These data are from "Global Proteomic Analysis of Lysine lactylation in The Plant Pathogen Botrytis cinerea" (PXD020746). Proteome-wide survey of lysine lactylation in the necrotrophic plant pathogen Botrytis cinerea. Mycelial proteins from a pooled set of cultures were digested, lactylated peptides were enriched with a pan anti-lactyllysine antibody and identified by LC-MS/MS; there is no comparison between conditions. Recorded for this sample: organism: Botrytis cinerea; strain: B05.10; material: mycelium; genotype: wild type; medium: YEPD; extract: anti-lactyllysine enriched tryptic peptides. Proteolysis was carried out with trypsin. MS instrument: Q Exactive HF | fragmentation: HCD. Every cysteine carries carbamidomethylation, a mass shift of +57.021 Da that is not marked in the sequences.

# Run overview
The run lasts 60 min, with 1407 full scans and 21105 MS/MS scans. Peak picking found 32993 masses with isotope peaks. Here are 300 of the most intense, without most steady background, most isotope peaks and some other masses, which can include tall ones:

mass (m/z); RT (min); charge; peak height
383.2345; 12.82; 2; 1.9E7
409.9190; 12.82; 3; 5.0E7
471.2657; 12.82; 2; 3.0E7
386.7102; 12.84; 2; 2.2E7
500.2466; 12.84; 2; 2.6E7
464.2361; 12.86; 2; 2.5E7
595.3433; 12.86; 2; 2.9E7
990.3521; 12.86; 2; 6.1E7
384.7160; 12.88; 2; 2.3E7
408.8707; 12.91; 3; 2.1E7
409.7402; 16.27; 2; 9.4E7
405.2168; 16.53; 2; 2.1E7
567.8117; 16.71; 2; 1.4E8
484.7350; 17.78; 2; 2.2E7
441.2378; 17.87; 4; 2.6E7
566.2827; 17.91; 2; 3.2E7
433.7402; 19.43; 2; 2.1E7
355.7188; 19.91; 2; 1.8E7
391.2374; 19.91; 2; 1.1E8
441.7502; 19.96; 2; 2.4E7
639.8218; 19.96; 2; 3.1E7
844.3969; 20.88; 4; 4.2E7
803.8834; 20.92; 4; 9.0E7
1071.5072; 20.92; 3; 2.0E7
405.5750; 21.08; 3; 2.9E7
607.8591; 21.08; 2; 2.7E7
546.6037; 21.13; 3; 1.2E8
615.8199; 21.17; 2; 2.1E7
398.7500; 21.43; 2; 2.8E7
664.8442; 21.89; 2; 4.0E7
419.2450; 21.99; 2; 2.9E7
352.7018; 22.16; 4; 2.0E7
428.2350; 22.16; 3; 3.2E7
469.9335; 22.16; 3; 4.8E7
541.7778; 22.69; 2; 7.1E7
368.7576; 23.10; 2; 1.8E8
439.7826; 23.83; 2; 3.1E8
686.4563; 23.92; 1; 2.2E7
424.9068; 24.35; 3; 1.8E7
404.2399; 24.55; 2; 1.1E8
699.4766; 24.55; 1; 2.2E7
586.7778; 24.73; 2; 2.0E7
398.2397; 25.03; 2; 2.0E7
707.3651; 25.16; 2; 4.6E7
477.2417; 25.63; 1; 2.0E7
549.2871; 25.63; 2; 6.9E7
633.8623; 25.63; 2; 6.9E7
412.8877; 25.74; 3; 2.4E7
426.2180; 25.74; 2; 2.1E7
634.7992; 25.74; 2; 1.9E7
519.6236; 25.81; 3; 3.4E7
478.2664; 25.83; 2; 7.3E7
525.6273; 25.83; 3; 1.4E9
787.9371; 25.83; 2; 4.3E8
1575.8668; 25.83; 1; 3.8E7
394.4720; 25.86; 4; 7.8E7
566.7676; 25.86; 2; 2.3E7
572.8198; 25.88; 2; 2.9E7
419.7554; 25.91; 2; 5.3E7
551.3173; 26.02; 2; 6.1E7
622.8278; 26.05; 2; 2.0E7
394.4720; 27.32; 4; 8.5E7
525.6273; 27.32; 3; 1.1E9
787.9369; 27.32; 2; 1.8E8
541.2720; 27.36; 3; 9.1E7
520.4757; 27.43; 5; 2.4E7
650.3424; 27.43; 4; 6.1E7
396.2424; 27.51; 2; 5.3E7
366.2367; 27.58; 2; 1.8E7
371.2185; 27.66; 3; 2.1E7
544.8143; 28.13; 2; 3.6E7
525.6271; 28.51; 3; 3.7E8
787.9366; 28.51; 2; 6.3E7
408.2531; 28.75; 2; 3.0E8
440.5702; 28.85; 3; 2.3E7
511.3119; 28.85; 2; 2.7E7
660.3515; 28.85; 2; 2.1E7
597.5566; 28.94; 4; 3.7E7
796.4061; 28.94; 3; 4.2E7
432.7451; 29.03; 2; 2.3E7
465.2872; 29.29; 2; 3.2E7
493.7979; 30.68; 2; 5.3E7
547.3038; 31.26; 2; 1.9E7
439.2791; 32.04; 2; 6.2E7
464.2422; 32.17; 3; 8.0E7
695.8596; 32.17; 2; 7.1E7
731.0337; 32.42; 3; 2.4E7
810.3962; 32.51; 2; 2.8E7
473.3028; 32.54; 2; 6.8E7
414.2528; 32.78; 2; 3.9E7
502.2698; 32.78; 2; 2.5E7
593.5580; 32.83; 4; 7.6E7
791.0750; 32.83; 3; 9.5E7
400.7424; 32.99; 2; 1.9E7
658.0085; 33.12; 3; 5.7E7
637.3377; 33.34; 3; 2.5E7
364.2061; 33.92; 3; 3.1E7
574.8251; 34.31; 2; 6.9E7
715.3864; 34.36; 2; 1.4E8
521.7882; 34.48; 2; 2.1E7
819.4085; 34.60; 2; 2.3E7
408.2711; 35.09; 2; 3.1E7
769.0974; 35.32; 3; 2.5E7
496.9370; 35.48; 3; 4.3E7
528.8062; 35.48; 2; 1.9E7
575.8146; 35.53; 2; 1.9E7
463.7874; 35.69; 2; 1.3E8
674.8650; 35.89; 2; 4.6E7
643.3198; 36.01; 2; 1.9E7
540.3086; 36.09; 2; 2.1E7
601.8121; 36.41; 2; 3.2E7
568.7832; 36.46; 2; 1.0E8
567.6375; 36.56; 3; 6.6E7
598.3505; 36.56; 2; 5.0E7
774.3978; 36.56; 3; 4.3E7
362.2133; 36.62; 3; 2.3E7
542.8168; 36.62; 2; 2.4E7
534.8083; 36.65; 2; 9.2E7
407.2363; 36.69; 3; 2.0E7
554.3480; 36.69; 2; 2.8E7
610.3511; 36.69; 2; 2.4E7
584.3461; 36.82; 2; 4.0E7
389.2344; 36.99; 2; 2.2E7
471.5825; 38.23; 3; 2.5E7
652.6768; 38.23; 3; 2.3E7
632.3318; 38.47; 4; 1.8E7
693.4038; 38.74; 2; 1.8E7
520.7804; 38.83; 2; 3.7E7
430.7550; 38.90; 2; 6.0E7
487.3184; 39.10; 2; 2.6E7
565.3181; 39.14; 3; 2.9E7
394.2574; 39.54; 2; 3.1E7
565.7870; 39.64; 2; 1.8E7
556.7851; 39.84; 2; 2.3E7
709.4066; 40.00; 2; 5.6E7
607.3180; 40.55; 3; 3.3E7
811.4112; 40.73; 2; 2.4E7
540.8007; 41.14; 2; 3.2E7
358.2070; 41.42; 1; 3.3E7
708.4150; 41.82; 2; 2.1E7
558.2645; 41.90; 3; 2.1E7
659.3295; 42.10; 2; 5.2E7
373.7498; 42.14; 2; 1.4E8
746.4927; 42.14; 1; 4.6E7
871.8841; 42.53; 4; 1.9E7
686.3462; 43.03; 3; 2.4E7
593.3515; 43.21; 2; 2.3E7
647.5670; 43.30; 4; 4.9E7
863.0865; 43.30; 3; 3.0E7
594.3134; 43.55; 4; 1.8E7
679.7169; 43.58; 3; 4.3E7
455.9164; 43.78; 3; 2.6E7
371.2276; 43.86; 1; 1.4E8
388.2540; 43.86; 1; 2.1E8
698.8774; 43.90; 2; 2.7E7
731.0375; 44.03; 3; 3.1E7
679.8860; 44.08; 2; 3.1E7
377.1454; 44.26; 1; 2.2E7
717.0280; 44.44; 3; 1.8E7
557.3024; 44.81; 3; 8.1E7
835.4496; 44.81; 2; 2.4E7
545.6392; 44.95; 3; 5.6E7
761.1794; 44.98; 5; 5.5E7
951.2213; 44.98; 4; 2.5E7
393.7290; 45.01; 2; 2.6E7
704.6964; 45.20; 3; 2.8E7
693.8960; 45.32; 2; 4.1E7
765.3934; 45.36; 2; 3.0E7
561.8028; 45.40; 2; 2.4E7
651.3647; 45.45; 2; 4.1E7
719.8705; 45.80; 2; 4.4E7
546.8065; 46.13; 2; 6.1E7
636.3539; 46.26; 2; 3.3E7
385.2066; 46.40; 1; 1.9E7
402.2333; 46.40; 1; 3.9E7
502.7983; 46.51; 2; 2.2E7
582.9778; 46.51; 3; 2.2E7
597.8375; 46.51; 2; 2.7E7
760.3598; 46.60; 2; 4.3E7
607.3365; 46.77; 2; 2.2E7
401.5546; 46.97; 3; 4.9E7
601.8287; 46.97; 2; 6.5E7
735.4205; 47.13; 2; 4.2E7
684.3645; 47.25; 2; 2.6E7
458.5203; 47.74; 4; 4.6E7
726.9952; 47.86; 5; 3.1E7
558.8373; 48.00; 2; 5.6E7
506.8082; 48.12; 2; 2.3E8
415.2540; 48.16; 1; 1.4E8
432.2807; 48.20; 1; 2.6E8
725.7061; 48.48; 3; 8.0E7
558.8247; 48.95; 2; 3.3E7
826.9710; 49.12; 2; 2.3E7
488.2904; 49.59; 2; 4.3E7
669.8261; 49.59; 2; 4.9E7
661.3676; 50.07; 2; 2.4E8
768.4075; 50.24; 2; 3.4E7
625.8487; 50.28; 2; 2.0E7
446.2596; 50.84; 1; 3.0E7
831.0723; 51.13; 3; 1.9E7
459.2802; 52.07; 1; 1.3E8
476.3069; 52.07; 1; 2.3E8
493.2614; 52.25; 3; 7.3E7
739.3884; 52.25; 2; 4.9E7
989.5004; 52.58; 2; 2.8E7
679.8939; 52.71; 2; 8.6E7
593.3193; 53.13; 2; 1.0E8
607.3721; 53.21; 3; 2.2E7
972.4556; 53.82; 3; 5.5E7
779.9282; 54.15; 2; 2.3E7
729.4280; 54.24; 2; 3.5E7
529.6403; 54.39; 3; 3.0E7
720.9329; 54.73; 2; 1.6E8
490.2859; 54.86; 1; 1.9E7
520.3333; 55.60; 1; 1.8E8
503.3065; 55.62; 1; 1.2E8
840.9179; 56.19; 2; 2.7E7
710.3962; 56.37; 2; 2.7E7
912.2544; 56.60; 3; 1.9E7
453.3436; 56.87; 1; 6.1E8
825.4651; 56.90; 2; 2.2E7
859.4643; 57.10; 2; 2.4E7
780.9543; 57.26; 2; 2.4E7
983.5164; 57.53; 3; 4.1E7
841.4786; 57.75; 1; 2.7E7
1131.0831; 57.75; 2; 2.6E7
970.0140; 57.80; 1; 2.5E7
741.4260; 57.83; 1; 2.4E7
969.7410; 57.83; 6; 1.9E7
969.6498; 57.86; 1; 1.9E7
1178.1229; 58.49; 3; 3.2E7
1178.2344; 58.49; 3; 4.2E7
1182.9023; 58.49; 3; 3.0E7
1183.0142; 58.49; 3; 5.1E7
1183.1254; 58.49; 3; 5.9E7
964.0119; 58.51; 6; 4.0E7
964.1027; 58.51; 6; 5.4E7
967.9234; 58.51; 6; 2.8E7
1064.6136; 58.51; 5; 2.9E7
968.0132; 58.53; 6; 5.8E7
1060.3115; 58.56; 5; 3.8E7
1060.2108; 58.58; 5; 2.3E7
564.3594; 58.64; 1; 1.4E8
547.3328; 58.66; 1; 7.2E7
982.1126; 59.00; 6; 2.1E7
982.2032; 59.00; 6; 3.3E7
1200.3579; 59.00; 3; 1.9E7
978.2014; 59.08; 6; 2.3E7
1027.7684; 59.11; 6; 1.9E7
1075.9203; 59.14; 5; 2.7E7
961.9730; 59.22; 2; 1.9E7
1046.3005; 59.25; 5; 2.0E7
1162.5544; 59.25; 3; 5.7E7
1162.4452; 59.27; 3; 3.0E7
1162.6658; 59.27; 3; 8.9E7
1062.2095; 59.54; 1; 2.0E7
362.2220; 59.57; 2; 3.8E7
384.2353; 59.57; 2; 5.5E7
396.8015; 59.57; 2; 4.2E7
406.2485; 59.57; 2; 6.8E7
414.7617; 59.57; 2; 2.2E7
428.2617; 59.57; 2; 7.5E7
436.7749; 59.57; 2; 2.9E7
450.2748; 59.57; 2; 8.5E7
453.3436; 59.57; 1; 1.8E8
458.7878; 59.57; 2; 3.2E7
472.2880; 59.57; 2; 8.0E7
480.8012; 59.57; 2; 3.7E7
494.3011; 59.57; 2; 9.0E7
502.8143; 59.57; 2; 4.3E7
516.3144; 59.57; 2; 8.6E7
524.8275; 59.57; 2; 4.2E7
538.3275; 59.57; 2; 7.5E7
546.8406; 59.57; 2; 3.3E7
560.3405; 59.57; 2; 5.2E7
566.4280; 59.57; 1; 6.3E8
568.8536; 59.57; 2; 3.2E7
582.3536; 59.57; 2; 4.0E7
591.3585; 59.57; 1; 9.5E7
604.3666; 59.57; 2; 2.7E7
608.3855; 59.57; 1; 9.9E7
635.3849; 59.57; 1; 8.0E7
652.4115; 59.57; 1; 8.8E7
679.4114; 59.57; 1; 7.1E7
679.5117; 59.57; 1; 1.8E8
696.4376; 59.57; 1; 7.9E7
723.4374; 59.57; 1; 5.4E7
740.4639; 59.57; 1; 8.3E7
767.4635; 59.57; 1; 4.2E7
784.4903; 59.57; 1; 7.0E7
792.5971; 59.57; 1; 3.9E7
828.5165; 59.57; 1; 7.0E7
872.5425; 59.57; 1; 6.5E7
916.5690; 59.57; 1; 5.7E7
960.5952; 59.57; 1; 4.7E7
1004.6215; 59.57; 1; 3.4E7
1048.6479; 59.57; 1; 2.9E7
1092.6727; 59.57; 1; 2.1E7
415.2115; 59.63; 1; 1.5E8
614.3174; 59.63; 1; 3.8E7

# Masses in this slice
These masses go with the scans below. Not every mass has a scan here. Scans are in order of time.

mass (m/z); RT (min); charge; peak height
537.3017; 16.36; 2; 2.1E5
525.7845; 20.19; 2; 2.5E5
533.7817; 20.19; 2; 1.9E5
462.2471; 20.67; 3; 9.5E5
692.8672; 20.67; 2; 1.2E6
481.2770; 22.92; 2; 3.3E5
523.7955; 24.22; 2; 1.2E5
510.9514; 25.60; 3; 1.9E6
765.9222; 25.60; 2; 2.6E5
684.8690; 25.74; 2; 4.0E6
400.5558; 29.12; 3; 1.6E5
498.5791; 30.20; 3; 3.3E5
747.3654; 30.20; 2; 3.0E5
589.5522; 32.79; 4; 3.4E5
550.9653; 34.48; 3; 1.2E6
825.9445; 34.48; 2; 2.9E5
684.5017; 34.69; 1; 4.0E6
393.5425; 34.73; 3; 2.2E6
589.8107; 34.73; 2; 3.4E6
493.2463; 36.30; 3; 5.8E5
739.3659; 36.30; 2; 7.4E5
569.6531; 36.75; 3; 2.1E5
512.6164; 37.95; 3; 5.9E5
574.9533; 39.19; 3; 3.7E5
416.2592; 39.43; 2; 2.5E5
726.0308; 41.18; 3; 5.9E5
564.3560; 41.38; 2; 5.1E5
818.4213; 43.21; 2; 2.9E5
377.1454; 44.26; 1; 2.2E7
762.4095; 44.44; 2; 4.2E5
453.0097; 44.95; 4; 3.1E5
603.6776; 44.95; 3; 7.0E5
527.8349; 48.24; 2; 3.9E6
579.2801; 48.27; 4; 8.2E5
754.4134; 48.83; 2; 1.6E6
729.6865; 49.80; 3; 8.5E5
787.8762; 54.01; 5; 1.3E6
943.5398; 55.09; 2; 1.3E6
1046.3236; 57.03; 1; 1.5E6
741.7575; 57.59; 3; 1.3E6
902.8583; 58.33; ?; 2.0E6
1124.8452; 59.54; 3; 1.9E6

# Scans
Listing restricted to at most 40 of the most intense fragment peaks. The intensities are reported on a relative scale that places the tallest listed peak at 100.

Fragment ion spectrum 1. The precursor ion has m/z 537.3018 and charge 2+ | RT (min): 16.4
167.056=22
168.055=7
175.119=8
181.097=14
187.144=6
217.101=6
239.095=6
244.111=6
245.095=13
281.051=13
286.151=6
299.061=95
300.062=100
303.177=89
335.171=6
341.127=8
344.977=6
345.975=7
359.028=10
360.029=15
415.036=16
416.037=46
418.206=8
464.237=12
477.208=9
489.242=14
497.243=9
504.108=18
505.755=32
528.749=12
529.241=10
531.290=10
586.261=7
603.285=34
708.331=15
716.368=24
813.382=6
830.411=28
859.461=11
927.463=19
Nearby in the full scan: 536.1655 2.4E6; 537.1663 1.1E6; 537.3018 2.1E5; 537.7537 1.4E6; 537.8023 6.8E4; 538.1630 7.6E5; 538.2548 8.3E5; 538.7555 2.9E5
Proposed sequence: ISQTLENLR [less likely] / LTNK(hib)SATPR [less likely]
Ions assigned, assuming the first: 175.119 y(1), 531.290 y(4)

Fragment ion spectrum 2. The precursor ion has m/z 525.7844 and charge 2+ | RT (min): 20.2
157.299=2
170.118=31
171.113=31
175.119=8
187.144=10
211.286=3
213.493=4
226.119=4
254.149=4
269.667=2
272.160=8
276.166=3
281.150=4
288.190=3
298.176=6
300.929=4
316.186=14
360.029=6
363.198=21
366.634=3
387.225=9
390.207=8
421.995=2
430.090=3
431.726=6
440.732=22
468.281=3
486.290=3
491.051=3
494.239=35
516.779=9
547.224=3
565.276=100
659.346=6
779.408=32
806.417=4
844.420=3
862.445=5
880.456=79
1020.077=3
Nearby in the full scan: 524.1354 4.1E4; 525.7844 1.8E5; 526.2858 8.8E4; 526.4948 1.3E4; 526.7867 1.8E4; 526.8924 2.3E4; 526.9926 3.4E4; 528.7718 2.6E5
Proposed sequence: AVTK(hib)AMSTR [highly likely]
Ions assigned: 175.119 y(1), 276.166 y(2), 363.198 y(3), 494.239 y(4), 565.276 y(5), 779.408 y(6), 390.207 y(6)^2, 880.456 y(7), 440.732 y(7)^2, 171.113 b(2), 272.160 b(3), 486.290 b(4), 862.445 y(7)-18, 431.726 y(7)-18^2, 254.149 b(3)-18, 468.281 b(4)-18, 516.779 prec-18^2, 288.190 int. TK(hib)-28, 298.176 int. TK(hib)-18, 316.186 int. TK(hib), 387.225 int. TK(hib)A

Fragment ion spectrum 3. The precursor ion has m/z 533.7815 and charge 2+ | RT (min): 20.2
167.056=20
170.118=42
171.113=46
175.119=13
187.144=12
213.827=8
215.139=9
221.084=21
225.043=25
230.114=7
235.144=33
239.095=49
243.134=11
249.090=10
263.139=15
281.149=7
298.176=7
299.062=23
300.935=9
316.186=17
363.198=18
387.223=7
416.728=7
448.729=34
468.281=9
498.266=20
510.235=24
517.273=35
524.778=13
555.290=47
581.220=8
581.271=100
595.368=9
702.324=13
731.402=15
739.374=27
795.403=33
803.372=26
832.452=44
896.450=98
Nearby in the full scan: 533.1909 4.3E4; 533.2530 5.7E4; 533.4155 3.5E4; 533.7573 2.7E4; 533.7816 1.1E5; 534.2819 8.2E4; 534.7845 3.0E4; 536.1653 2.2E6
Relative to scan 2, the neutral mass is about 15.99 Da heavier. Recurring here: scan 2's b(2), y(1) and y(3). Shifted by that mass, divided by the ion's charge: scan 2's y(4) to 510.235, y(5) to 581.271, y(6) to 795.403, y(7) to 896.450, y(7)^2 to 448.729.
Proposed sequence: AVTK(hib)AM(ox)STR [highly likely]
Ions assigned: 175.119 y(1), 363.198 y(3), 510.235 y(4), 581.271 y(5), 795.403 y(6), 896.450 y(7), 448.729 y(7)^2, 498.266 y(8)^2, 171.113 b(2), 517.273 y(5)-64, 731.402 y(6)-64, 832.452 y(7)-64, 416.728 y(7)-64^2, 468.281 b(4)-18, 524.778 prec-18^2, 298.176 int. TK(hib)-18, 316.186 int. TK(hib), 387.223 int. TK(hib)A

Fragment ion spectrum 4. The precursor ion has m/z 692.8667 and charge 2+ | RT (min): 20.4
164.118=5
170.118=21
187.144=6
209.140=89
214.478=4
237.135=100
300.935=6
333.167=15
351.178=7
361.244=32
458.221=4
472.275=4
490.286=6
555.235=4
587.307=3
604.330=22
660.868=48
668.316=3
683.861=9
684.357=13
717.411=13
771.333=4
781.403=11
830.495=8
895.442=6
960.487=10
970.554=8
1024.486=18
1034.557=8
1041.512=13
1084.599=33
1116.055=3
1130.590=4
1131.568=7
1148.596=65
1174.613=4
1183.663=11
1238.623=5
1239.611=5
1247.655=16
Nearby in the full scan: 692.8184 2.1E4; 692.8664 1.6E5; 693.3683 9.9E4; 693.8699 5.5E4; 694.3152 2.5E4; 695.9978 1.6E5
Proposed sequence: HVNGM(ox)LLNEK(hib)K [highly likely]
Ions assigned: 361.244 y(2), 490.286 y(3), 604.330 y(4), 717.411 y(5), 830.495 y(6), 1034.557 y(8), 1148.596 y(9), 1247.655 y(10), 237.135 b(2), 351.178 b(3), 555.235 b(5), 668.316 b(6), 781.403 b(7), 895.442 b(8), 1024.486 b(9), 1238.623 b(10), 472.275 y(3)-18, 587.307 y(4)-17, 970.554 y(8)-64, 1084.599 y(9)-64, 1130.590 y(9)-18, 1131.568 y(9)-17, 1183.663 y(10)-64, 333.167 b(3)-18, 960.487 b(9)-64, 1174.613 b(10)-64, 209.140 a(2), 660.868 prec-64^2, 683.861 prec-18^2, 684.357 prec-17^2, 458.221 int. NEK(hib)

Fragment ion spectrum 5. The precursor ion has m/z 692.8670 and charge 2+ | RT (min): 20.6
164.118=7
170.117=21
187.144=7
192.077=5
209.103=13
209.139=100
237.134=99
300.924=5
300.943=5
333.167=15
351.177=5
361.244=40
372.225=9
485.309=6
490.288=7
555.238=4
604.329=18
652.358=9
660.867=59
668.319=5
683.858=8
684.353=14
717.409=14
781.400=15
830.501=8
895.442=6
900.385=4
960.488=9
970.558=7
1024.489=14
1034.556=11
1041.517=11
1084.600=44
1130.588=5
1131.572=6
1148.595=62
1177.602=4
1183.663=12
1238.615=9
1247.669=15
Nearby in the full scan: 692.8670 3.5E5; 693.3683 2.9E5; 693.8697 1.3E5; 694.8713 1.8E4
Same precursor as scan 4 and at about the same time. Shared peaks include that scan's y(2), y(3), y(4), y(5), y(6), y(8), y(9) and y(10).
Proposed sequence: HVNGM(ox)LLNEK(hib)K [highly likely]
Ions assigned: 361.244 y(2), 490.288 y(3), 604.329 y(4), 717.409 y(5), 830.501 y(6), 1034.556 y(8), 1148.595 y(9), 1247.669 y(10), 237.134 b(2), 351.177 b(3), 555.238 b(5), 668.319 b(6), 781.400 b(7), 895.442 b(8), 1024.489 b(9), 1238.615 b(10), 970.558 y(8)-64, 1084.600 y(9)-64, 1130.588 y(9)-18, 1131.572 y(9)-17, 1183.663 y(10)-64, 333.167 b(3)-18, 960.488 b(9)-64, 209.139 a(2), 660.867 prec-64^2, 683.858 prec-18^2, 684.353 prec-17^2

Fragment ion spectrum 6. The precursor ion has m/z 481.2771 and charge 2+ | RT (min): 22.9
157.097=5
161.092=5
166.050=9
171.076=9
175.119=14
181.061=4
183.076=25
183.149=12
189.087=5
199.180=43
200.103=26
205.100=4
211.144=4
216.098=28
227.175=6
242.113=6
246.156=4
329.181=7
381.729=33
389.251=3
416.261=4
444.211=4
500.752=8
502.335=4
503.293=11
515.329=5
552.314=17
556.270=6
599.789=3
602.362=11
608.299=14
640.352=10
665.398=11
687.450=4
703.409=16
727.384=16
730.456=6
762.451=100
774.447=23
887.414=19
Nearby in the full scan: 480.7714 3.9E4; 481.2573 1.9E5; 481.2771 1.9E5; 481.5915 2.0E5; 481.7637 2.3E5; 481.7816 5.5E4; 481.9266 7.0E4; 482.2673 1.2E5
Proposed sequence: AQPLYK(hib)R [highly likely]
Ions assigned: 175.119 y(1), 389.251 y(2), 552.314 y(3), 665.398 y(4), 762.451 y(5), 381.729 y(5)^2, 200.103 b(2), 183.076 b(2)-17, 183.149 int. PL-28, 211.144 int. PL

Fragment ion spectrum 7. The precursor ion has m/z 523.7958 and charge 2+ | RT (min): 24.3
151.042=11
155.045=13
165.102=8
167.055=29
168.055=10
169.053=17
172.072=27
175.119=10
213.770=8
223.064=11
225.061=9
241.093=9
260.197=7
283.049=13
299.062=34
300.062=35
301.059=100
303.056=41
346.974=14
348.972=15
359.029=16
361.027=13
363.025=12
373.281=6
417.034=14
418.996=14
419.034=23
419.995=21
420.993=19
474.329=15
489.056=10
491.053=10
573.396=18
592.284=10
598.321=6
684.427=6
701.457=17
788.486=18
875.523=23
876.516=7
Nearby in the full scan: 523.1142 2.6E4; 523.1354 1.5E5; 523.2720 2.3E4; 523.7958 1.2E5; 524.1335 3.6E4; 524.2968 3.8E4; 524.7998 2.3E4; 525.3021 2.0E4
Proposed sequence: GNSSQVTLIK [almost certain]
Ions assigned: 260.197 y(2), 373.281 y(3), 474.329 y(4), 573.396 y(5), 701.457 y(6), 788.486 y(7), 875.523 y(8), 172.072 b(2), 684.427 y(6)-17, 155.045 b(2)-17, 241.093 b(3)-18

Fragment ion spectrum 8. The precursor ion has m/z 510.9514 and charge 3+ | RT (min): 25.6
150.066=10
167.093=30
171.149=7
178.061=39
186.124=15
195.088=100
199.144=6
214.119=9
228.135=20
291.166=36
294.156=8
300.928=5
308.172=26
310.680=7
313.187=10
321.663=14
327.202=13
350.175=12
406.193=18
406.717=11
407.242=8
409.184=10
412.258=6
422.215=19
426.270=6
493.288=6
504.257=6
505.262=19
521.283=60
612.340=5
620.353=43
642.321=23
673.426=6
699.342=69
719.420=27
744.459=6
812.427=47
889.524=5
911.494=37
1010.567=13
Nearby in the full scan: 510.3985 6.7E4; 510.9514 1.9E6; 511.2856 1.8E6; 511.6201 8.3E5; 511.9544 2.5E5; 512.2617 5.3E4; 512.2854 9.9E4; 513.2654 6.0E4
Proposed sequence: GHINVVVIGHVDSGK [almost certain]
Ions assigned: 291.166 y(3), 406.193 y(4), 505.262 y(5), 642.321 y(6), 321.663 y(6)^2, 699.342 y(7), 350.175 y(7)^2, 812.427 y(8), 406.717 y(8)^2, 911.494 y(9), 1010.567 y(10), 612.340 y(12)^2, 195.088 b(2), 308.172 b(3), 422.215 b(4), 521.283 b(5), 620.353 b(6), 310.680 b(6)^2, 719.420 b(7), 889.524 b(9), 186.124 y(2)-18, 504.257 b(5)-17, 167.093 a(2), 493.288 a(5), 171.149 int. VV-28, 199.144 int. VV, 214.119 int. NV, 228.135 int. IN, 294.156 int. GHV, 313.187 int. NVV, 327.202 int. INV, 407.242 int. VIGH, 409.184 int. GHVD, 412.258 int. NVVV, 426.270 int. INVV

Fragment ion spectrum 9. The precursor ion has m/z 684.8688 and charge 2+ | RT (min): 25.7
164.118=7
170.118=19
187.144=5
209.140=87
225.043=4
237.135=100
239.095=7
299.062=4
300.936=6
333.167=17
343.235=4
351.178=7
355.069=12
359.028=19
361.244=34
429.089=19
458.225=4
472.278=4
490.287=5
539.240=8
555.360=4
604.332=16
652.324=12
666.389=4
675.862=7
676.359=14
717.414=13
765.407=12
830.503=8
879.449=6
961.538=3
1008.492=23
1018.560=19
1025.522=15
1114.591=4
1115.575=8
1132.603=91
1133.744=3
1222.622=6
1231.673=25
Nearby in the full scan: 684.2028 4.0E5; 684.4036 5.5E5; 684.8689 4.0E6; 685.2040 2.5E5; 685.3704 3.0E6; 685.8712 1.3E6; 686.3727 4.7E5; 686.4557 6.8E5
Against scan 4, this peptide measures about 16.00 Da lighter. The peaks in common include that scan's b(2), b(3), y(2), y(3), y(4), y(5) and y(6). Shifted by that mass: scan 4's b(5) to 539.240, b(6) to 652.324, b(7) to 765.407, b(8) to 879.449, b(9) to 1008.492.
Proposed sequence: HVNGMLLNEK(hib)K [highly likely]
Ions assigned: 361.244 y(2), 490.287 y(3), 604.332 y(4), 717.414 y(5), 830.503 y(6), 961.538 y(7), 1018.560 y(8), 1132.603 y(9), 1231.673 y(10), 237.135 b(2), 351.178 b(3), 539.240 b(5), 652.324 b(6), 765.407 b(7), 879.449 b(8), 1008.492 b(9), 1222.622 b(10), 343.235 y(2)-18, 472.278 y(3)-18, 1114.591 y(9)-18, 1115.575 y(9)-17, 333.167 b(3)-18, 209.140 a(2), 675.862 prec-18^2, 676.359 prec-17^2, 458.225 int. NEK(hib)

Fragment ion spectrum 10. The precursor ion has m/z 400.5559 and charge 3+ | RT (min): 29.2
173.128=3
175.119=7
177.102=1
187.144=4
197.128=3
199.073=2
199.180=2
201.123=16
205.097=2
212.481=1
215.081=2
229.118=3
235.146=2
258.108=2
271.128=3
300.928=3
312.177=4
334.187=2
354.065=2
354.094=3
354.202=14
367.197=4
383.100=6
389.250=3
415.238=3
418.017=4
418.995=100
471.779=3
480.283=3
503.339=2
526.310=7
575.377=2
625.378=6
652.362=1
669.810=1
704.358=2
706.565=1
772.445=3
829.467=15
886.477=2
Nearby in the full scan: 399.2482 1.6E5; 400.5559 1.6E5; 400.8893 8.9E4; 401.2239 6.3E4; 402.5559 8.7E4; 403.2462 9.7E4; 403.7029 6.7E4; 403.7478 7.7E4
Proposed sequence: AADIGFVK(hib)HR [highly likely]
Ions assigned: 175.119 y(1), 312.177 y(2), 526.310 y(3), 625.378 y(4), 772.445 y(5), 829.467 y(6), 415.238 y(6)^2, 471.779 y(7)^2, 258.108 b(3)

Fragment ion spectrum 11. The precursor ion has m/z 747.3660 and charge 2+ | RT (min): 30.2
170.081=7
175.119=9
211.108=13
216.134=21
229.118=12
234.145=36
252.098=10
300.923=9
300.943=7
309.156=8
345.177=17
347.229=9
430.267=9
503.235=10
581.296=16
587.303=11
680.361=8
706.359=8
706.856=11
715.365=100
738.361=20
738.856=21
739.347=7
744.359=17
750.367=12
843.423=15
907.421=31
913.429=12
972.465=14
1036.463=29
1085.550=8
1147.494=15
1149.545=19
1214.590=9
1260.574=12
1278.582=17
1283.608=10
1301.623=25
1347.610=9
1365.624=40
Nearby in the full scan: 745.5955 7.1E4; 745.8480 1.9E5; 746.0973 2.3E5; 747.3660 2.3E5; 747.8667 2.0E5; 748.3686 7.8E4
Proposed sequence: KSELEYYSM(ox)LSK [almost certain]
Ions assigned: 234.145 y(2), 347.229 y(3), 581.296 y(5), 744.359 y(6), 907.421 y(7), 1036.463 y(8), 1149.545 y(9), 1278.582 y(10), 1365.624 y(11), 216.134 b(2), 345.177 b(3), 587.303 b(5), 750.367 b(6), 913.429 b(7), 1147.494 b(9), 1260.574 b(10), 1347.610 b(11), 430.267 y(4)-64, 680.361 y(6)-64, 843.423 y(7)-64, 972.465 y(8)-64, 1085.550 y(9)-64, 1214.590 y(10)-64, 1301.623 y(11)-64, 1283.608 b(11)-64, 715.365 prec-64^2, 738.361 prec-18^2, 738.856 prec-17^2

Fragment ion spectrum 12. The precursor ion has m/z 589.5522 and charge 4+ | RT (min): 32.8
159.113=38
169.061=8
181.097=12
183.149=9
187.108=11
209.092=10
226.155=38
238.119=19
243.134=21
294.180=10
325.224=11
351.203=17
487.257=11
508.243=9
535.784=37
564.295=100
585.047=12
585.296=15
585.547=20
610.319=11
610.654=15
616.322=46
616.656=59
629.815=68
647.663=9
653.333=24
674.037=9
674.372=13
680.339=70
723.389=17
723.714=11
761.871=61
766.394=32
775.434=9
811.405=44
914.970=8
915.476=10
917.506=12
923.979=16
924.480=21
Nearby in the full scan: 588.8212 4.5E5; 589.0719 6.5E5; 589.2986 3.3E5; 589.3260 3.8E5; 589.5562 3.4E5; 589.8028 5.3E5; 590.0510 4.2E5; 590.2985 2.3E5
Proposed sequence: unidentified

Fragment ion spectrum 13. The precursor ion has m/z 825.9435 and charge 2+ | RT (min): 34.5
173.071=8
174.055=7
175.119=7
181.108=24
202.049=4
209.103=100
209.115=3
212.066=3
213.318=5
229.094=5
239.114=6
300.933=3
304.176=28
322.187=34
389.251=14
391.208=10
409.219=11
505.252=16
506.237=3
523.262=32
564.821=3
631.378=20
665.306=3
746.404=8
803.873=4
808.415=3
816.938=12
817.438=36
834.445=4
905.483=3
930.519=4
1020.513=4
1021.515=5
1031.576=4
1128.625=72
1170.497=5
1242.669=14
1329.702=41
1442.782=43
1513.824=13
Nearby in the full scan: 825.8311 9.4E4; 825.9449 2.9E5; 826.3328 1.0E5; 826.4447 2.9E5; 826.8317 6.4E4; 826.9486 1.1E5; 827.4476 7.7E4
Proposed sequence: HAISNPTLADIEK(hib)R [highly likely]
Ions assigned: 175.119 y(1), 389.251 y(2), 631.378 y(4), 746.404 y(5), 817.438 y(6), 930.519 y(7), 1031.576 y(8), 1128.625 y(9), 564.821 y(9)^2, 1242.669 y(10), 1329.702 y(11), 1442.782 y(12), 1513.824 y(13), 209.103 b(2), 322.187 b(3), 409.219 b(4), 523.262 b(5), 834.445 b(8), 905.483 b(9), 1020.513 b(10), 304.176 b(3)-18, 391.208 b(4)-18, 505.252 b(5)-18, 506.237 b(5)-17, 181.108 a(2), 816.938 prec-18^2, 1021.515 b(10) 13C

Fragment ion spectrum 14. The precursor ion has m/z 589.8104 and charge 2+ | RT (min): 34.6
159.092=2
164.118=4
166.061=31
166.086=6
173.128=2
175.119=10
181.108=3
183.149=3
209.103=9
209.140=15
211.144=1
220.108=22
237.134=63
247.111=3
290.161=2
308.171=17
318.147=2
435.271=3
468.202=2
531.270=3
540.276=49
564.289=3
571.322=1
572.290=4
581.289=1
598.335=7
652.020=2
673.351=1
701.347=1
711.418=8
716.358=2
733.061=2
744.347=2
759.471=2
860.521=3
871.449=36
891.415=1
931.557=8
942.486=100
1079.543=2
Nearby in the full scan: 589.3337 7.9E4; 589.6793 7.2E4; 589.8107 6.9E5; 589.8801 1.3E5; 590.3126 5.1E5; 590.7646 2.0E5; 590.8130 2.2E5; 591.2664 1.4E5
Proposed sequence: VHACLYFIR [almost certain]
Ions assigned: 175.119 y(1), 435.271 y(3), 598.335 y(4), 711.418 y(5), 871.449 y(6), 942.486 y(7), 1079.543 y(8), 540.276 y(8)^2, 237.134 b(2), 308.171 b(3), 468.202 b(4), 581.289 b(5), 744.347 b(6), 891.415 b(7), 290.161 b(3)-18, 209.140 a(2), 716.358 a(6), 181.108 int. HA-28, 209.103 int. HA

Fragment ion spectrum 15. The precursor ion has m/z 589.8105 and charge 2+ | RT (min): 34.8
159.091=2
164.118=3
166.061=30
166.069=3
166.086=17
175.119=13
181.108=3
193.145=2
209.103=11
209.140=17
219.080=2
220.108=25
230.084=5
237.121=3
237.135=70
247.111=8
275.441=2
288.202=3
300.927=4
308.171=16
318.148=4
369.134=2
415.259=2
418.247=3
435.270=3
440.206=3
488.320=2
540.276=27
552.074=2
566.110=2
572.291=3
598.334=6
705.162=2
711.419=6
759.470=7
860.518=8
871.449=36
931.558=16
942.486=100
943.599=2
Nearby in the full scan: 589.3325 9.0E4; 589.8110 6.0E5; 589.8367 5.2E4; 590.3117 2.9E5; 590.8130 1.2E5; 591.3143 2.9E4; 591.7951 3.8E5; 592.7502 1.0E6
The same precursor as scan 14 and at about the same time. Recurring here: that scan's b(3), y(1), y(3), y(4), y(5), y(6), y(7) and y(8)^2.
Proposed sequence: VHACLYFIR [almost certain]
Ions assigned: 175.119 y(1), 288.202 y(2), 435.270 y(3), 598.334 y(4), 711.419 y(5), 871.449 y(6), 942.486 y(7), 540.276 y(8)^2, 237.135 b(2), 308.171 b(3), 418.247 y(3)-17, 209.140 a(2), 181.108 int. HA-28, 209.103 int. HA, 369.134 int. HAC

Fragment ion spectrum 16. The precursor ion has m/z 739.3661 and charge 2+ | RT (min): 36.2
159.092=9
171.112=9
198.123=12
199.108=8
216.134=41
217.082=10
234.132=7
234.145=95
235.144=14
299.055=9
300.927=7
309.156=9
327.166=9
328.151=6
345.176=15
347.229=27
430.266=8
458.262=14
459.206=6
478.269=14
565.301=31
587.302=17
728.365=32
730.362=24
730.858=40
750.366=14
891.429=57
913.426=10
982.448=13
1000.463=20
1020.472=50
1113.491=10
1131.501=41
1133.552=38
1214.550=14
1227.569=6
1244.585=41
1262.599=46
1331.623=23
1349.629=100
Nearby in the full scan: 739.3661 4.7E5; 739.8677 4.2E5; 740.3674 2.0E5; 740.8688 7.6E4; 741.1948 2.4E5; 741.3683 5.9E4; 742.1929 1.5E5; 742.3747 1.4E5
Compared with scan 11, this peptide measures about 16.00 Da lighter. The peaks in common include that scan's b(2), b(3), b(5), b(6), b(7), y(2) and y(3). Moved by the same mass: that scan's b(9) to 1131.501, b(10) to 1244.585, b(11) to 1331.623, y(5) to 565.301, y(6) to 728.365.
Proposed sequence: KSELEYYSMLSK [almost certain]
Ions assigned: 234.145 y(2), 347.229 y(3), 478.269 y(4), 565.301 y(5), 728.365 y(6), 891.429 y(7), 1020.472 y(8), 1133.552 y(9), 1262.599 y(10), 1349.629 y(11), 216.134 b(2), 345.176 b(3), 458.262 b(4), 587.302 b(5), 750.366 b(6), 913.426 b(7), 1000.463 b(8), 1131.501 b(9), 1244.585 b(10), 1331.623 b(11), 198.123 b(2)-18, 199.108 b(2)-17, 327.166 b(3)-18, 328.151 b(3)-17, 982.448 b(8)-18, 1113.491 b(9)-18, 1227.569 b(10)-17, 430.266 a(4), 730.362 prec-18^2, 730.858 prec-17^2, 217.082 int. SE, 459.206 int. SELE

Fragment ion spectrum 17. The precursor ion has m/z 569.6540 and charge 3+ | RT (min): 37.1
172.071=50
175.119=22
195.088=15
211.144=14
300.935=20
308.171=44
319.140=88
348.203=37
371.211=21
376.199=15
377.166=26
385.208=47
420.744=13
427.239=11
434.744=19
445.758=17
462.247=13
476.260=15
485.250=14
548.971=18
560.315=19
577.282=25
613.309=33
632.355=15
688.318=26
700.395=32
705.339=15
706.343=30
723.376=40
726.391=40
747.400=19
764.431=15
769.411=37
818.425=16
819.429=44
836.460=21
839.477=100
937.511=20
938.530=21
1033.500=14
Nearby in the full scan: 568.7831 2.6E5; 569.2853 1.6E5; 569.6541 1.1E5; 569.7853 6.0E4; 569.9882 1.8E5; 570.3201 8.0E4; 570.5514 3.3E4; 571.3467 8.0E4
Proposed sequence: LGHPLNHVLIQFYR [almost certain]
Ions assigned: 175.119 y(1), 485.250 y(3), 613.309 y(4), 726.391 y(5), 839.477 y(6), 700.395 y(11)^2, 308.171 b(3), 632.355 b(6), 769.411 b(7), 385.208 b(7)^2, 434.744 b(8)^2, 376.199 b(7)-18^2, 348.203 int. HPL, 462.247 int. HPLN

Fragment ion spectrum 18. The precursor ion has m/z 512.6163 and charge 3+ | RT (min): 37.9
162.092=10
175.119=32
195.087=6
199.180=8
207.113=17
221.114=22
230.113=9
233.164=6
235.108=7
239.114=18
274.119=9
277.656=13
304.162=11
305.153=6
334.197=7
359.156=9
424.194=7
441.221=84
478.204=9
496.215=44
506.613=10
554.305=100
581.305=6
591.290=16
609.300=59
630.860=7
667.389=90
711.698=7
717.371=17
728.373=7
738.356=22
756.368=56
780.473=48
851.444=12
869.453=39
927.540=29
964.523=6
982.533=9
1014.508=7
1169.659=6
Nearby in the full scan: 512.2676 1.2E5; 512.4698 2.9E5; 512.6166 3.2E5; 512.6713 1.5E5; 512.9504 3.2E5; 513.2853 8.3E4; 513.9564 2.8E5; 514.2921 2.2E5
Proposed sequence: HTQEIFLLLHER [almost certain]
Ions assigned: 175.119 y(1), 304.162 y(2), 441.221 y(3), 221.114 y(3)^2, 554.305 y(4), 277.656 y(4)^2, 667.389 y(5), 334.197 y(5)^2, 780.473 y(6), 927.540 y(7), 1169.659 y(9), 239.114 b(2), 496.215 b(4), 609.300 b(5), 305.153 b(5)^2, 756.368 b(6), 869.453 b(7), 982.533 b(8), 424.194 y(3)-17, 478.204 b(4)-18, 591.290 b(5)-18, 738.356 b(6)-18, 851.444 b(7)-18, 964.523 b(8)-18, 581.305 a(5), 728.373 a(6), 506.613 prec-18^3, 230.113 int. TQ, 359.156 int. TQE

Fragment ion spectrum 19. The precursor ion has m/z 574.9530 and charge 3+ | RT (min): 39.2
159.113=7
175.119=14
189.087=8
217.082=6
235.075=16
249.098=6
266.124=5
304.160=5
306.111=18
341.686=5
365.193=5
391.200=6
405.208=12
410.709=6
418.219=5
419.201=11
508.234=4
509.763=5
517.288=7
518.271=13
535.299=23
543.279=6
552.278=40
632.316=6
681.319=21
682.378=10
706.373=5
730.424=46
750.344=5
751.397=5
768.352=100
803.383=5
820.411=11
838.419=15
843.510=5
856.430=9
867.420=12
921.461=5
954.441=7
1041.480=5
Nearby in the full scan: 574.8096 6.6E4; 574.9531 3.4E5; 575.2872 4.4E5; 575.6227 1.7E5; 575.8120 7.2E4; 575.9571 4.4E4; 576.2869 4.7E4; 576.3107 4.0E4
Proposed sequence: QHVAVFSSVSEFTER [almost certain]
Ions assigned: 175.119 y(1), 304.160 y(2), 405.208 y(3), 552.278 y(4), 681.319 y(5), 768.352 y(6), 867.420 y(7), 954.441 y(8), 1041.480 y(9), 266.124 b(2), 365.193 b(3), 535.299 b(5), 341.686 b(6)^2, 856.430 b(8), 750.344 y(6)-18, 249.098 b(2)-17, 418.219 b(4)-18, 419.201 b(4)-17, 517.288 b(5)-18, 518.271 b(5)-17, 838.419 b(8)-18, 189.087 int. SE-28, 217.082 int. SE

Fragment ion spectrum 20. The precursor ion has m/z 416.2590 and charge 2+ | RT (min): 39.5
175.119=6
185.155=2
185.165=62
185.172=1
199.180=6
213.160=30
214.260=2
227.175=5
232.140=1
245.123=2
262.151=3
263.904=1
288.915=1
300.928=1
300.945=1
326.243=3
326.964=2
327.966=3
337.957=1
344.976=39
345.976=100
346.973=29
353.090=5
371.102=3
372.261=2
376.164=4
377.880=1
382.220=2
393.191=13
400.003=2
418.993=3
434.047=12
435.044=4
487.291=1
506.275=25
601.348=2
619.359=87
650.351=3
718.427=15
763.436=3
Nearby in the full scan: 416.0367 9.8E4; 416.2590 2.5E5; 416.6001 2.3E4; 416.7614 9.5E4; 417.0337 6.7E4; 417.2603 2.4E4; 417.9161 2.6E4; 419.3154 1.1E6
Proposed sequence: IVLLMSR [about even] / LVLLMSR [about even]
Ions assigned, assuming the first: 175.119 y(1), 262.151 y(2), 393.191 y(3), 506.275 y(4), 619.359 y(5), 718.427 y(6), 213.160 b(2), 326.243 b(3), 245.123 y(2)-17, 376.164 y(3)-17, 601.348 y(5)-18, 185.165 a(2), 199.180 int. LL-28, 227.175 int. LL

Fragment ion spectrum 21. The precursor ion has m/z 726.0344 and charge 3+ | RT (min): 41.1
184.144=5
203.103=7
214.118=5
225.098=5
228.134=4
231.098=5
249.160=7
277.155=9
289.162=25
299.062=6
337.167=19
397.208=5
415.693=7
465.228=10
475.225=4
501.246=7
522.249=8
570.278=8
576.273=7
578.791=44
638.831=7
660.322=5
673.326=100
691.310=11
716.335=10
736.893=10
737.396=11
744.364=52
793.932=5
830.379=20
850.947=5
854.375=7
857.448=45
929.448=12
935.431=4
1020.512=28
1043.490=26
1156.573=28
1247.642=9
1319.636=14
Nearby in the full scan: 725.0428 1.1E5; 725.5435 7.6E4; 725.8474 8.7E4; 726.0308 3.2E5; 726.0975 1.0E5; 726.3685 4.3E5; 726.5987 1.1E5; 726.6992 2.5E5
Proposed sequence: HSLYSQNVNLYLAPTADNR [almost certain]
Ions assigned: 289.162 y(2), 475.225 y(4), 576.273 y(5), 673.326 y(6), 337.167 y(6)^2, 744.364 y(7), 857.448 y(8), 1020.512 y(9), 1247.642 y(11), 225.098 b(2), 501.246 b(4), 716.335 b(6), 830.379 b(7), 415.693 b(7)^2, 929.448 b(8), 465.228 b(8)^2, 1043.490 b(9), 522.249 b(9)^2, 1156.573 b(10), 578.791 b(10)^2, 1319.636 b(11), 660.322 b(11)^2, 214.118 int. NV, 228.134 int. NL, 249.160 int. LY-28, 277.155 int. LY

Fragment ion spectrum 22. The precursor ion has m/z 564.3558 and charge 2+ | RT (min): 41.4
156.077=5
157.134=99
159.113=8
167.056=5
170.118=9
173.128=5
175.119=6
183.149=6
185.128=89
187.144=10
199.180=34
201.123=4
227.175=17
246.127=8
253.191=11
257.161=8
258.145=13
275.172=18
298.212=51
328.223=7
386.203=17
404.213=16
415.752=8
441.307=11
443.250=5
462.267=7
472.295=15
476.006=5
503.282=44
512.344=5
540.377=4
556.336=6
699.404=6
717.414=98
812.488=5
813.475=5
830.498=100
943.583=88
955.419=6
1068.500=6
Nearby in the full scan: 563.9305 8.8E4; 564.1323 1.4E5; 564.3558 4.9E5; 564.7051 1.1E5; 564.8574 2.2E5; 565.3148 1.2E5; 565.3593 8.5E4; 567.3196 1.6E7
Proposed sequence: ALLLK(hib)VEQK [highly likely]
Ions assigned: 275.172 y(2), 404.213 y(3), 503.282 y(4), 717.414 y(5), 830.498 y(6), 415.752 y(6)^2, 943.583 y(7), 472.295 y(7)^2, 185.128 b(2), 298.212 b(3), 257.161 y(2)-18, 258.145 y(2)-17, 386.203 y(3)-18, 699.404 y(5)-18, 812.488 y(6)-18, 813.475 y(6)-17, 157.134 a(2), 199.180 int. LL-28, 227.175 int. LL, 328.223 int. LK(hib), 441.307 int. LLK(hib), 443.250 int. K(hib)VE, 540.377 int. LLK(hib)V, 556.336 int. LK(hib)VE

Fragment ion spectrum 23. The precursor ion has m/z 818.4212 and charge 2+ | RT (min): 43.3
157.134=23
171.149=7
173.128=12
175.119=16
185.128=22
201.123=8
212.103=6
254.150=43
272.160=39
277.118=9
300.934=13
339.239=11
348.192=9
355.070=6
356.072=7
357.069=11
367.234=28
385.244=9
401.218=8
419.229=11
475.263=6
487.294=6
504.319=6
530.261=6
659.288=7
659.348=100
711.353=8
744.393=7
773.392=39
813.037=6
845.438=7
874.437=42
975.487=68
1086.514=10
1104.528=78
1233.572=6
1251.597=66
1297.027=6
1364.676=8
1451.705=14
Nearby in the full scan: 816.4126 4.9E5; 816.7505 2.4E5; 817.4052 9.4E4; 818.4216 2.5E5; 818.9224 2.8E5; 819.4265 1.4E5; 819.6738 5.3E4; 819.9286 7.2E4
Proposed sequence: AISLFETTNPSSNVR [almost certain]
Ions assigned: 175.119 y(1), 475.263 y(4), 659.348 y(6), 773.392 y(7), 874.437 y(8), 975.487 y(9), 1104.528 y(10), 1251.597 y(11), 1364.676 y(12), 1451.705 y(13), 185.128 b(2), 272.160 b(3), 385.244 b(4), 1086.514 y(10)-18, 254.150 b(3)-18, 367.234 b(4)-18, 744.393 b(7)-18, 845.438 b(8)-18, 157.134 a(2), 173.128 int. IS-28, 201.123 int. IS, 212.103 int. NP, 277.118 int. FE, 348.192 int. SLF

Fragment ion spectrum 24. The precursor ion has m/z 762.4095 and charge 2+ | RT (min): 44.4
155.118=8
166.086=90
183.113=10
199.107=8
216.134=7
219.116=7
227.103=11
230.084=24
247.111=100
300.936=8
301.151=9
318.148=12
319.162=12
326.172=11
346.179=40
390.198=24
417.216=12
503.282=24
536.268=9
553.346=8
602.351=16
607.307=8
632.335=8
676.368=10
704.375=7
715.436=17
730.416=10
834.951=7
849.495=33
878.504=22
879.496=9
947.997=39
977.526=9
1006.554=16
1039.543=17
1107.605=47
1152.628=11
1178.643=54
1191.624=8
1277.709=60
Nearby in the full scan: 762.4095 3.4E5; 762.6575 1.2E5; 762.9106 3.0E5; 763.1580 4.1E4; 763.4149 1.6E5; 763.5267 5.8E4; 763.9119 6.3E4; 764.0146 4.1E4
Proposed sequence: VM(ox)VATQYIVIAGDK [almost certain]
Ions assigned: 319.162 y(3), 390.198 y(4), 503.282 y(5), 602.351 y(6), 715.436 y(7), 878.504 y(8), 1006.554 y(9), 1107.605 y(10), 1178.643 y(11), 1277.709 y(12), 247.111 b(2), 346.179 b(3), 417.216 b(4), 301.151 y(3)-18, 183.113 b(2)-64, 219.116 a(2), 730.416 prec-64^2, 318.148 int. M(ox)VA

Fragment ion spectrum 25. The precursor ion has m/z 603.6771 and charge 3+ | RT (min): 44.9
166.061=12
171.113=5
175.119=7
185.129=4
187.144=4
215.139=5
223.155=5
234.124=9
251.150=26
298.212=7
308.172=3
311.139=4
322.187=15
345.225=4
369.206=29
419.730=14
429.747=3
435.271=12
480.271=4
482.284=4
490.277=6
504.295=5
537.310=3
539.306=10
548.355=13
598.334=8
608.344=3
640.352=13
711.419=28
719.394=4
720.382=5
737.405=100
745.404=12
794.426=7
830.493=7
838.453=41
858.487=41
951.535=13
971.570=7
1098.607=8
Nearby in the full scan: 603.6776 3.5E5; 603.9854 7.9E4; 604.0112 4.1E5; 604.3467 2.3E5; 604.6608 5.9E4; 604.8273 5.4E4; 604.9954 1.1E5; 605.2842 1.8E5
Proposed sequence: IHALLYFITPTGHGLR [almost certain]
Ions assigned: 175.119 y(1), 345.225 y(3), 482.284 y(4), 539.306 y(5), 640.352 y(6), 737.405 y(7), 369.206 y(7)^2, 838.453 y(8), 419.730 y(8)^2, 951.535 y(9), 1098.607 y(10), 251.150 b(2), 322.187 b(3), 435.271 b(4), 548.355 b(5), 711.419 b(6), 858.487 b(7), 429.747 b(7)^2, 971.570 b(8), 719.394 y(7)-18, 720.382 y(7)-17, 223.155 a(2), 830.493 a(7), 171.113 int. GL, 185.129 int. AL, 187.144 int. IT-28, 215.139 int. IT, 298.212 int. ALL, 308.172 int. HGL, 311.139 int. YF, 537.310 int. LLYF

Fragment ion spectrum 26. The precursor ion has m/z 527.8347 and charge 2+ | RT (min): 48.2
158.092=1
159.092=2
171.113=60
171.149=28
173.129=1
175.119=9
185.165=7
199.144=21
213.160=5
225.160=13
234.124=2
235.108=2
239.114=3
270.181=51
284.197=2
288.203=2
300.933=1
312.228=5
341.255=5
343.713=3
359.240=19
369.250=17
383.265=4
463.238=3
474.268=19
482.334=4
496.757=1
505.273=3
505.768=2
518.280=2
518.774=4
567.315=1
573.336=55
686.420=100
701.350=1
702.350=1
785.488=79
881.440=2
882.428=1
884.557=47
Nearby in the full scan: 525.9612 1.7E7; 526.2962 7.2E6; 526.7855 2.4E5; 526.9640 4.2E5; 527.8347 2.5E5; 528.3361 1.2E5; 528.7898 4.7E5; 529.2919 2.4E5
Proposed sequence: AVVVIVDALR [almost certain]
Ions assigned: 175.119 y(1), 288.203 y(2), 359.240 y(3), 474.268 y(4), 573.336 y(5), 686.420 y(6), 343.713 y(6)^2, 785.488 y(7), 884.557 y(8), 171.113 b(2), 270.181 b(3), 369.250 b(4), 482.334 b(5), 158.092 y(1)-17, 341.255 a(4), 171.149 int. VV-28, 185.165 int. VI-28, 199.144 int. VV, 213.160 int. VI, 312.228 int. VVI

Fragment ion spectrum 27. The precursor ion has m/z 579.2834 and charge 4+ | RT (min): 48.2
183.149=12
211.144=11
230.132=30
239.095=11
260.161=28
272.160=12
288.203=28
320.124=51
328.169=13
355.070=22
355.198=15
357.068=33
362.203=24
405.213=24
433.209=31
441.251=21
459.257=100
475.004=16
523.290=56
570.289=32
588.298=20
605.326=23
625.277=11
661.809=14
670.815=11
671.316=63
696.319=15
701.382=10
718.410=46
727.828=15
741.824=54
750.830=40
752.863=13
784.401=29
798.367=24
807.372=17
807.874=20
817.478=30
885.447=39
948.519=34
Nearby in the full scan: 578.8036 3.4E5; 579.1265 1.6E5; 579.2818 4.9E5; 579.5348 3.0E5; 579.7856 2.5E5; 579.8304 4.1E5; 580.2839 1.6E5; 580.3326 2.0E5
Proposed sequence: EMRPEWNIHFCIIEPGGTK [highly likely]
Ions assigned: 362.203 y(4), 459.257 y(5), 230.132 y(5)^2, 588.298 y(6), 701.382 y(7), 670.815 b(10)^2, 750.830 b(11)^2, 807.372 b(12)^2, 441.251 y(5)-18, 570.289 y(6)-18, 625.277 b(5)-18, 661.809 b(10)-18^2, 741.824 b(11)-18^2, 798.367 b(12)-18^2, 807.874 b(12)^2 13C
Further peaks fit a co-eluting peptide: LPMVITTDLR, charge 2, m/z 579.83; its peaks: 211.144 b(2), 288.203 y(2), 605.326 y(5), 718.410 y(6), 817.478 y(7), 948.519 y(8)

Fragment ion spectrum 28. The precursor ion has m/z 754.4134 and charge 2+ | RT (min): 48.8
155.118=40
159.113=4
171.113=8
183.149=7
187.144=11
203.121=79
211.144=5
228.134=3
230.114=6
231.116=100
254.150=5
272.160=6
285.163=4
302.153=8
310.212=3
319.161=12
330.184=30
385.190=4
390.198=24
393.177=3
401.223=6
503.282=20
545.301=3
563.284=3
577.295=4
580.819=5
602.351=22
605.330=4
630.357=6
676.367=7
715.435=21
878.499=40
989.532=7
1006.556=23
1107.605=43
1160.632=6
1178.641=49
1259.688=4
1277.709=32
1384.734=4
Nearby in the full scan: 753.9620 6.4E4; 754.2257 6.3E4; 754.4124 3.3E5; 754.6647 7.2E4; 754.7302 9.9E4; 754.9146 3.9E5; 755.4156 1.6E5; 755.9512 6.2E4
Compared with scan 24, the neutral mass is about 15.99 Da lighter. Shared peaks include scan 24's y(5), y(6), y(7), y(8), y(9), y(10), y(11) and y(12). Moved by the same mass: scan 24's b(2) to 231.116, b(3) to 330.184, b(4) to 401.223.
Proposed sequence: VMVATQYIVIAGDK [almost certain]
Ions assigned: 319.161 y(3), 390.198 y(4), 503.282 y(5), 602.351 y(6), 715.435 y(7), 878.499 y(8), 1006.556 y(9), 1107.605 y(10), 1178.641 y(11), 1277.709 y(12), 231.116 b(2), 330.184 b(3), 401.223 b(4), 989.532 y(9)-17, 545.301 y(10)-18^2, 1160.632 y(11)-18, 580.819 y(11)-18^2, 1259.688 y(12)-18, 630.357 y(12)-18^2, 203.121 a(2), 171.113 int. VA, 230.114 int. TQ, 254.150 int. VAT-18, 272.160 int. VAT, 302.153 int. MVA, 393.177 int. TQY

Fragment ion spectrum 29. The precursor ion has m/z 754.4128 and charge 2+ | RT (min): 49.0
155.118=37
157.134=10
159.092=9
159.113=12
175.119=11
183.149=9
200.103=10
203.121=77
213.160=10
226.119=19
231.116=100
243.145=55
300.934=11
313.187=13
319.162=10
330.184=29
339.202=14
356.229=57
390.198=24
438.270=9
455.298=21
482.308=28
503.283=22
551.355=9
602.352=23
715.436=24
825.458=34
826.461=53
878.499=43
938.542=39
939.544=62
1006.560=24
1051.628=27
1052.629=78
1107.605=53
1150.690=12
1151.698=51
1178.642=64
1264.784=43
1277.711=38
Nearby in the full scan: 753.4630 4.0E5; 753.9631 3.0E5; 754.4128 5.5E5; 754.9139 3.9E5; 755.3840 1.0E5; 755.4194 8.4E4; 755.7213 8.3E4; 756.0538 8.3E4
Same precursor as scan 28 and at about the same time. Recurring here: scan 28's y(5), y(6), y(7), y(8), y(9), y(10), y(11) and y(12).
Proposed sequence: VMVATQYIVIAGDK [almost certain]
Ions assigned: 319.162 y(3), 390.198 y(4), 503.283 y(5), 602.352 y(6), 715.436 y(7), 878.499 y(8), 1006.560 y(9), 1107.605 y(10), 1178.642 y(11), 1277.711 y(12), 231.116 b(2), 330.184 b(3), 203.121 a(2), 213.160 int. IV

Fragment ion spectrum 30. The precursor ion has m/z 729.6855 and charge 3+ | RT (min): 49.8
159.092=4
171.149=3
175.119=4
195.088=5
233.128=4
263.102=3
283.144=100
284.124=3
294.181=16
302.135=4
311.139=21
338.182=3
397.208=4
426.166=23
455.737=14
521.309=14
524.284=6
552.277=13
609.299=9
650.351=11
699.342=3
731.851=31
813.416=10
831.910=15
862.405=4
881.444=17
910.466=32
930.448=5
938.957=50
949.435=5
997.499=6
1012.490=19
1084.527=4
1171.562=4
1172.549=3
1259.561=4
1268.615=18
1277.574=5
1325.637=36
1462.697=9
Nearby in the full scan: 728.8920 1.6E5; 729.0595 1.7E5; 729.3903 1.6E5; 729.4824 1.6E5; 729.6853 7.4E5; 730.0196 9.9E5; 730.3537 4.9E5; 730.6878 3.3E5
Proposed sequence: YFDVSIHGPSSSPYEGGIFK [almost certain]
Ions assigned: 294.181 y(2), 521.309 y(5), 650.351 y(6), 813.416 y(7), 910.466 y(8), 455.737 y(8)^2, 997.499 y(9), 1084.527 y(10), 1171.562 y(11), 1268.615 y(12), 1325.637 y(13), 1462.697 y(14), 731.851 y(14)^2, 831.910 y(16)^2, 881.444 y(17)^2, 938.957 y(18)^2, 1012.490 y(19)^2, 311.139 b(2), 426.166 b(3), 862.405 b(7), 1277.574 b(12), 930.448 y(18)-17^2, 1259.561 b(12)-18, 283.144 a(2), 195.088 int. HG, 263.102 int. FD, 284.124 int. DVS-18, 302.135 int. DVS, 338.182 int. SIH

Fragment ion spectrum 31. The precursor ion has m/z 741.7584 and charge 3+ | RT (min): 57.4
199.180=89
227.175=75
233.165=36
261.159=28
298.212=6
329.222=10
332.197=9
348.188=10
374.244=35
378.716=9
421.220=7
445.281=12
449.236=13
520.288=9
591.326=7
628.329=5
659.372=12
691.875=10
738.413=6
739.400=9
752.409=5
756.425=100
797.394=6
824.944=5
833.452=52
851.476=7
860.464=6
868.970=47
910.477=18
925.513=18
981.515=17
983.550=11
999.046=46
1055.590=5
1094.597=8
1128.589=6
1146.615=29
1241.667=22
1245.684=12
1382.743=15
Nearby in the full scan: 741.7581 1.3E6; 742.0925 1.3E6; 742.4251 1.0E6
Proposed sequence: ILFIAPSVHVYNIPPLTSNK [almost certain]
Ions assigned: 348.188 y(3), 449.236 y(4), 659.372 y(6), 756.425 y(7), 378.716 y(7)^2, 983.550 y(9), 1146.615 y(10), 1245.684 y(11), 1382.743 y(12), 691.875 y(12)^2, 833.452 y(15)^2, 868.970 y(16)^2, 925.513 y(17)^2, 999.046 y(18)^2, 1055.590 y(19)^2, 227.175 b(2), 374.244 b(3), 738.413 y(7)-18, 739.400 y(7)-17, 824.944 y(15)-17^2, 860.464 y(16)-17^2, 199.180 a(2), 233.165 int. LF-28, 261.159 int. LF, 332.197 int. FIA, 421.220 int. PSVH, 445.281 int. LFIA, 520.288 int. PSVHV

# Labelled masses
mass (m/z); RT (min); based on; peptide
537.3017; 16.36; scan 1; ISQTLENLR (only a guess)
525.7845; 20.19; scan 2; AVTK(hib)AMSTR
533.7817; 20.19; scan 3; AVTK(hib)AM(ox)STR
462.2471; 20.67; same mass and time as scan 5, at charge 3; HVNGM(ox)LLNEK(hib)K
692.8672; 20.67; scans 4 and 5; HVNGM(ox)LLNEK(hib)K
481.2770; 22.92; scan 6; AQPLYK(hib)R
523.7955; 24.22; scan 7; GNSSQVTLIK
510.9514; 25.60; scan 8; GHINVVVIGHVDSGK
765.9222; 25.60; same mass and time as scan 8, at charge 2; GHINVVVIGHVDSGK
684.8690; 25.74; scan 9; HVNGMLLNEK(hib)K
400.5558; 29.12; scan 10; AADIGFVK(hib)HR
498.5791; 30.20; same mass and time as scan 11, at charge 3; KSELEYYSM(ox)LSK
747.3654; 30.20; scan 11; KSELEYYSM(ox)LSK
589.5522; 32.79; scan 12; unlabelled
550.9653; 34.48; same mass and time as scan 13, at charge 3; HAISNPTLADIEK(hib)R
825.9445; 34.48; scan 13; HAISNPTLADIEK(hib)R
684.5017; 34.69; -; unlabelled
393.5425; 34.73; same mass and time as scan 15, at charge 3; VHACLYFIR
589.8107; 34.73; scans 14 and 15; VHACLYFIR
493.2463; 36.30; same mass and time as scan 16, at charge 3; KSELEYYSMLSK
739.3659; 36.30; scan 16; KSELEYYSMLSK
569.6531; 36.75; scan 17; LGHPLNHVLIQFYR
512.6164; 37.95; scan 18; HTQEIFLLLHER
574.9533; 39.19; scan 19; QHVAVFSSVSEFTER
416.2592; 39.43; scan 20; IVLLMSR (I or L uncertain)
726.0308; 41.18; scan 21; HSLYSQNVNLYLAPTADNR
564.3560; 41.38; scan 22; ALLLK(hib)VEQK
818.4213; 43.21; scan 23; AISLFETTNPSSNVR
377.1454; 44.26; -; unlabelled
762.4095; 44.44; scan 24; VM(ox)VATQYIVIAGDK
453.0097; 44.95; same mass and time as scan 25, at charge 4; IHALLYFITPTGHGLR
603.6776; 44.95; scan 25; IHALLYFITPTGHGLR
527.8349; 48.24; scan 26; AVVVIVDALR
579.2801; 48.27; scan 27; EMRPEWNIHFCIIEPGGTK
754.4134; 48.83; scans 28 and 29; VMVATQYIVIAGDK
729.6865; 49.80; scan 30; YFDVSIHGPSSSPYEGGIFK
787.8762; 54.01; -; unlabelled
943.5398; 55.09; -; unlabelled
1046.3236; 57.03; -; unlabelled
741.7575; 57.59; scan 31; ILFIAPSVHVYNIPPLTSNK
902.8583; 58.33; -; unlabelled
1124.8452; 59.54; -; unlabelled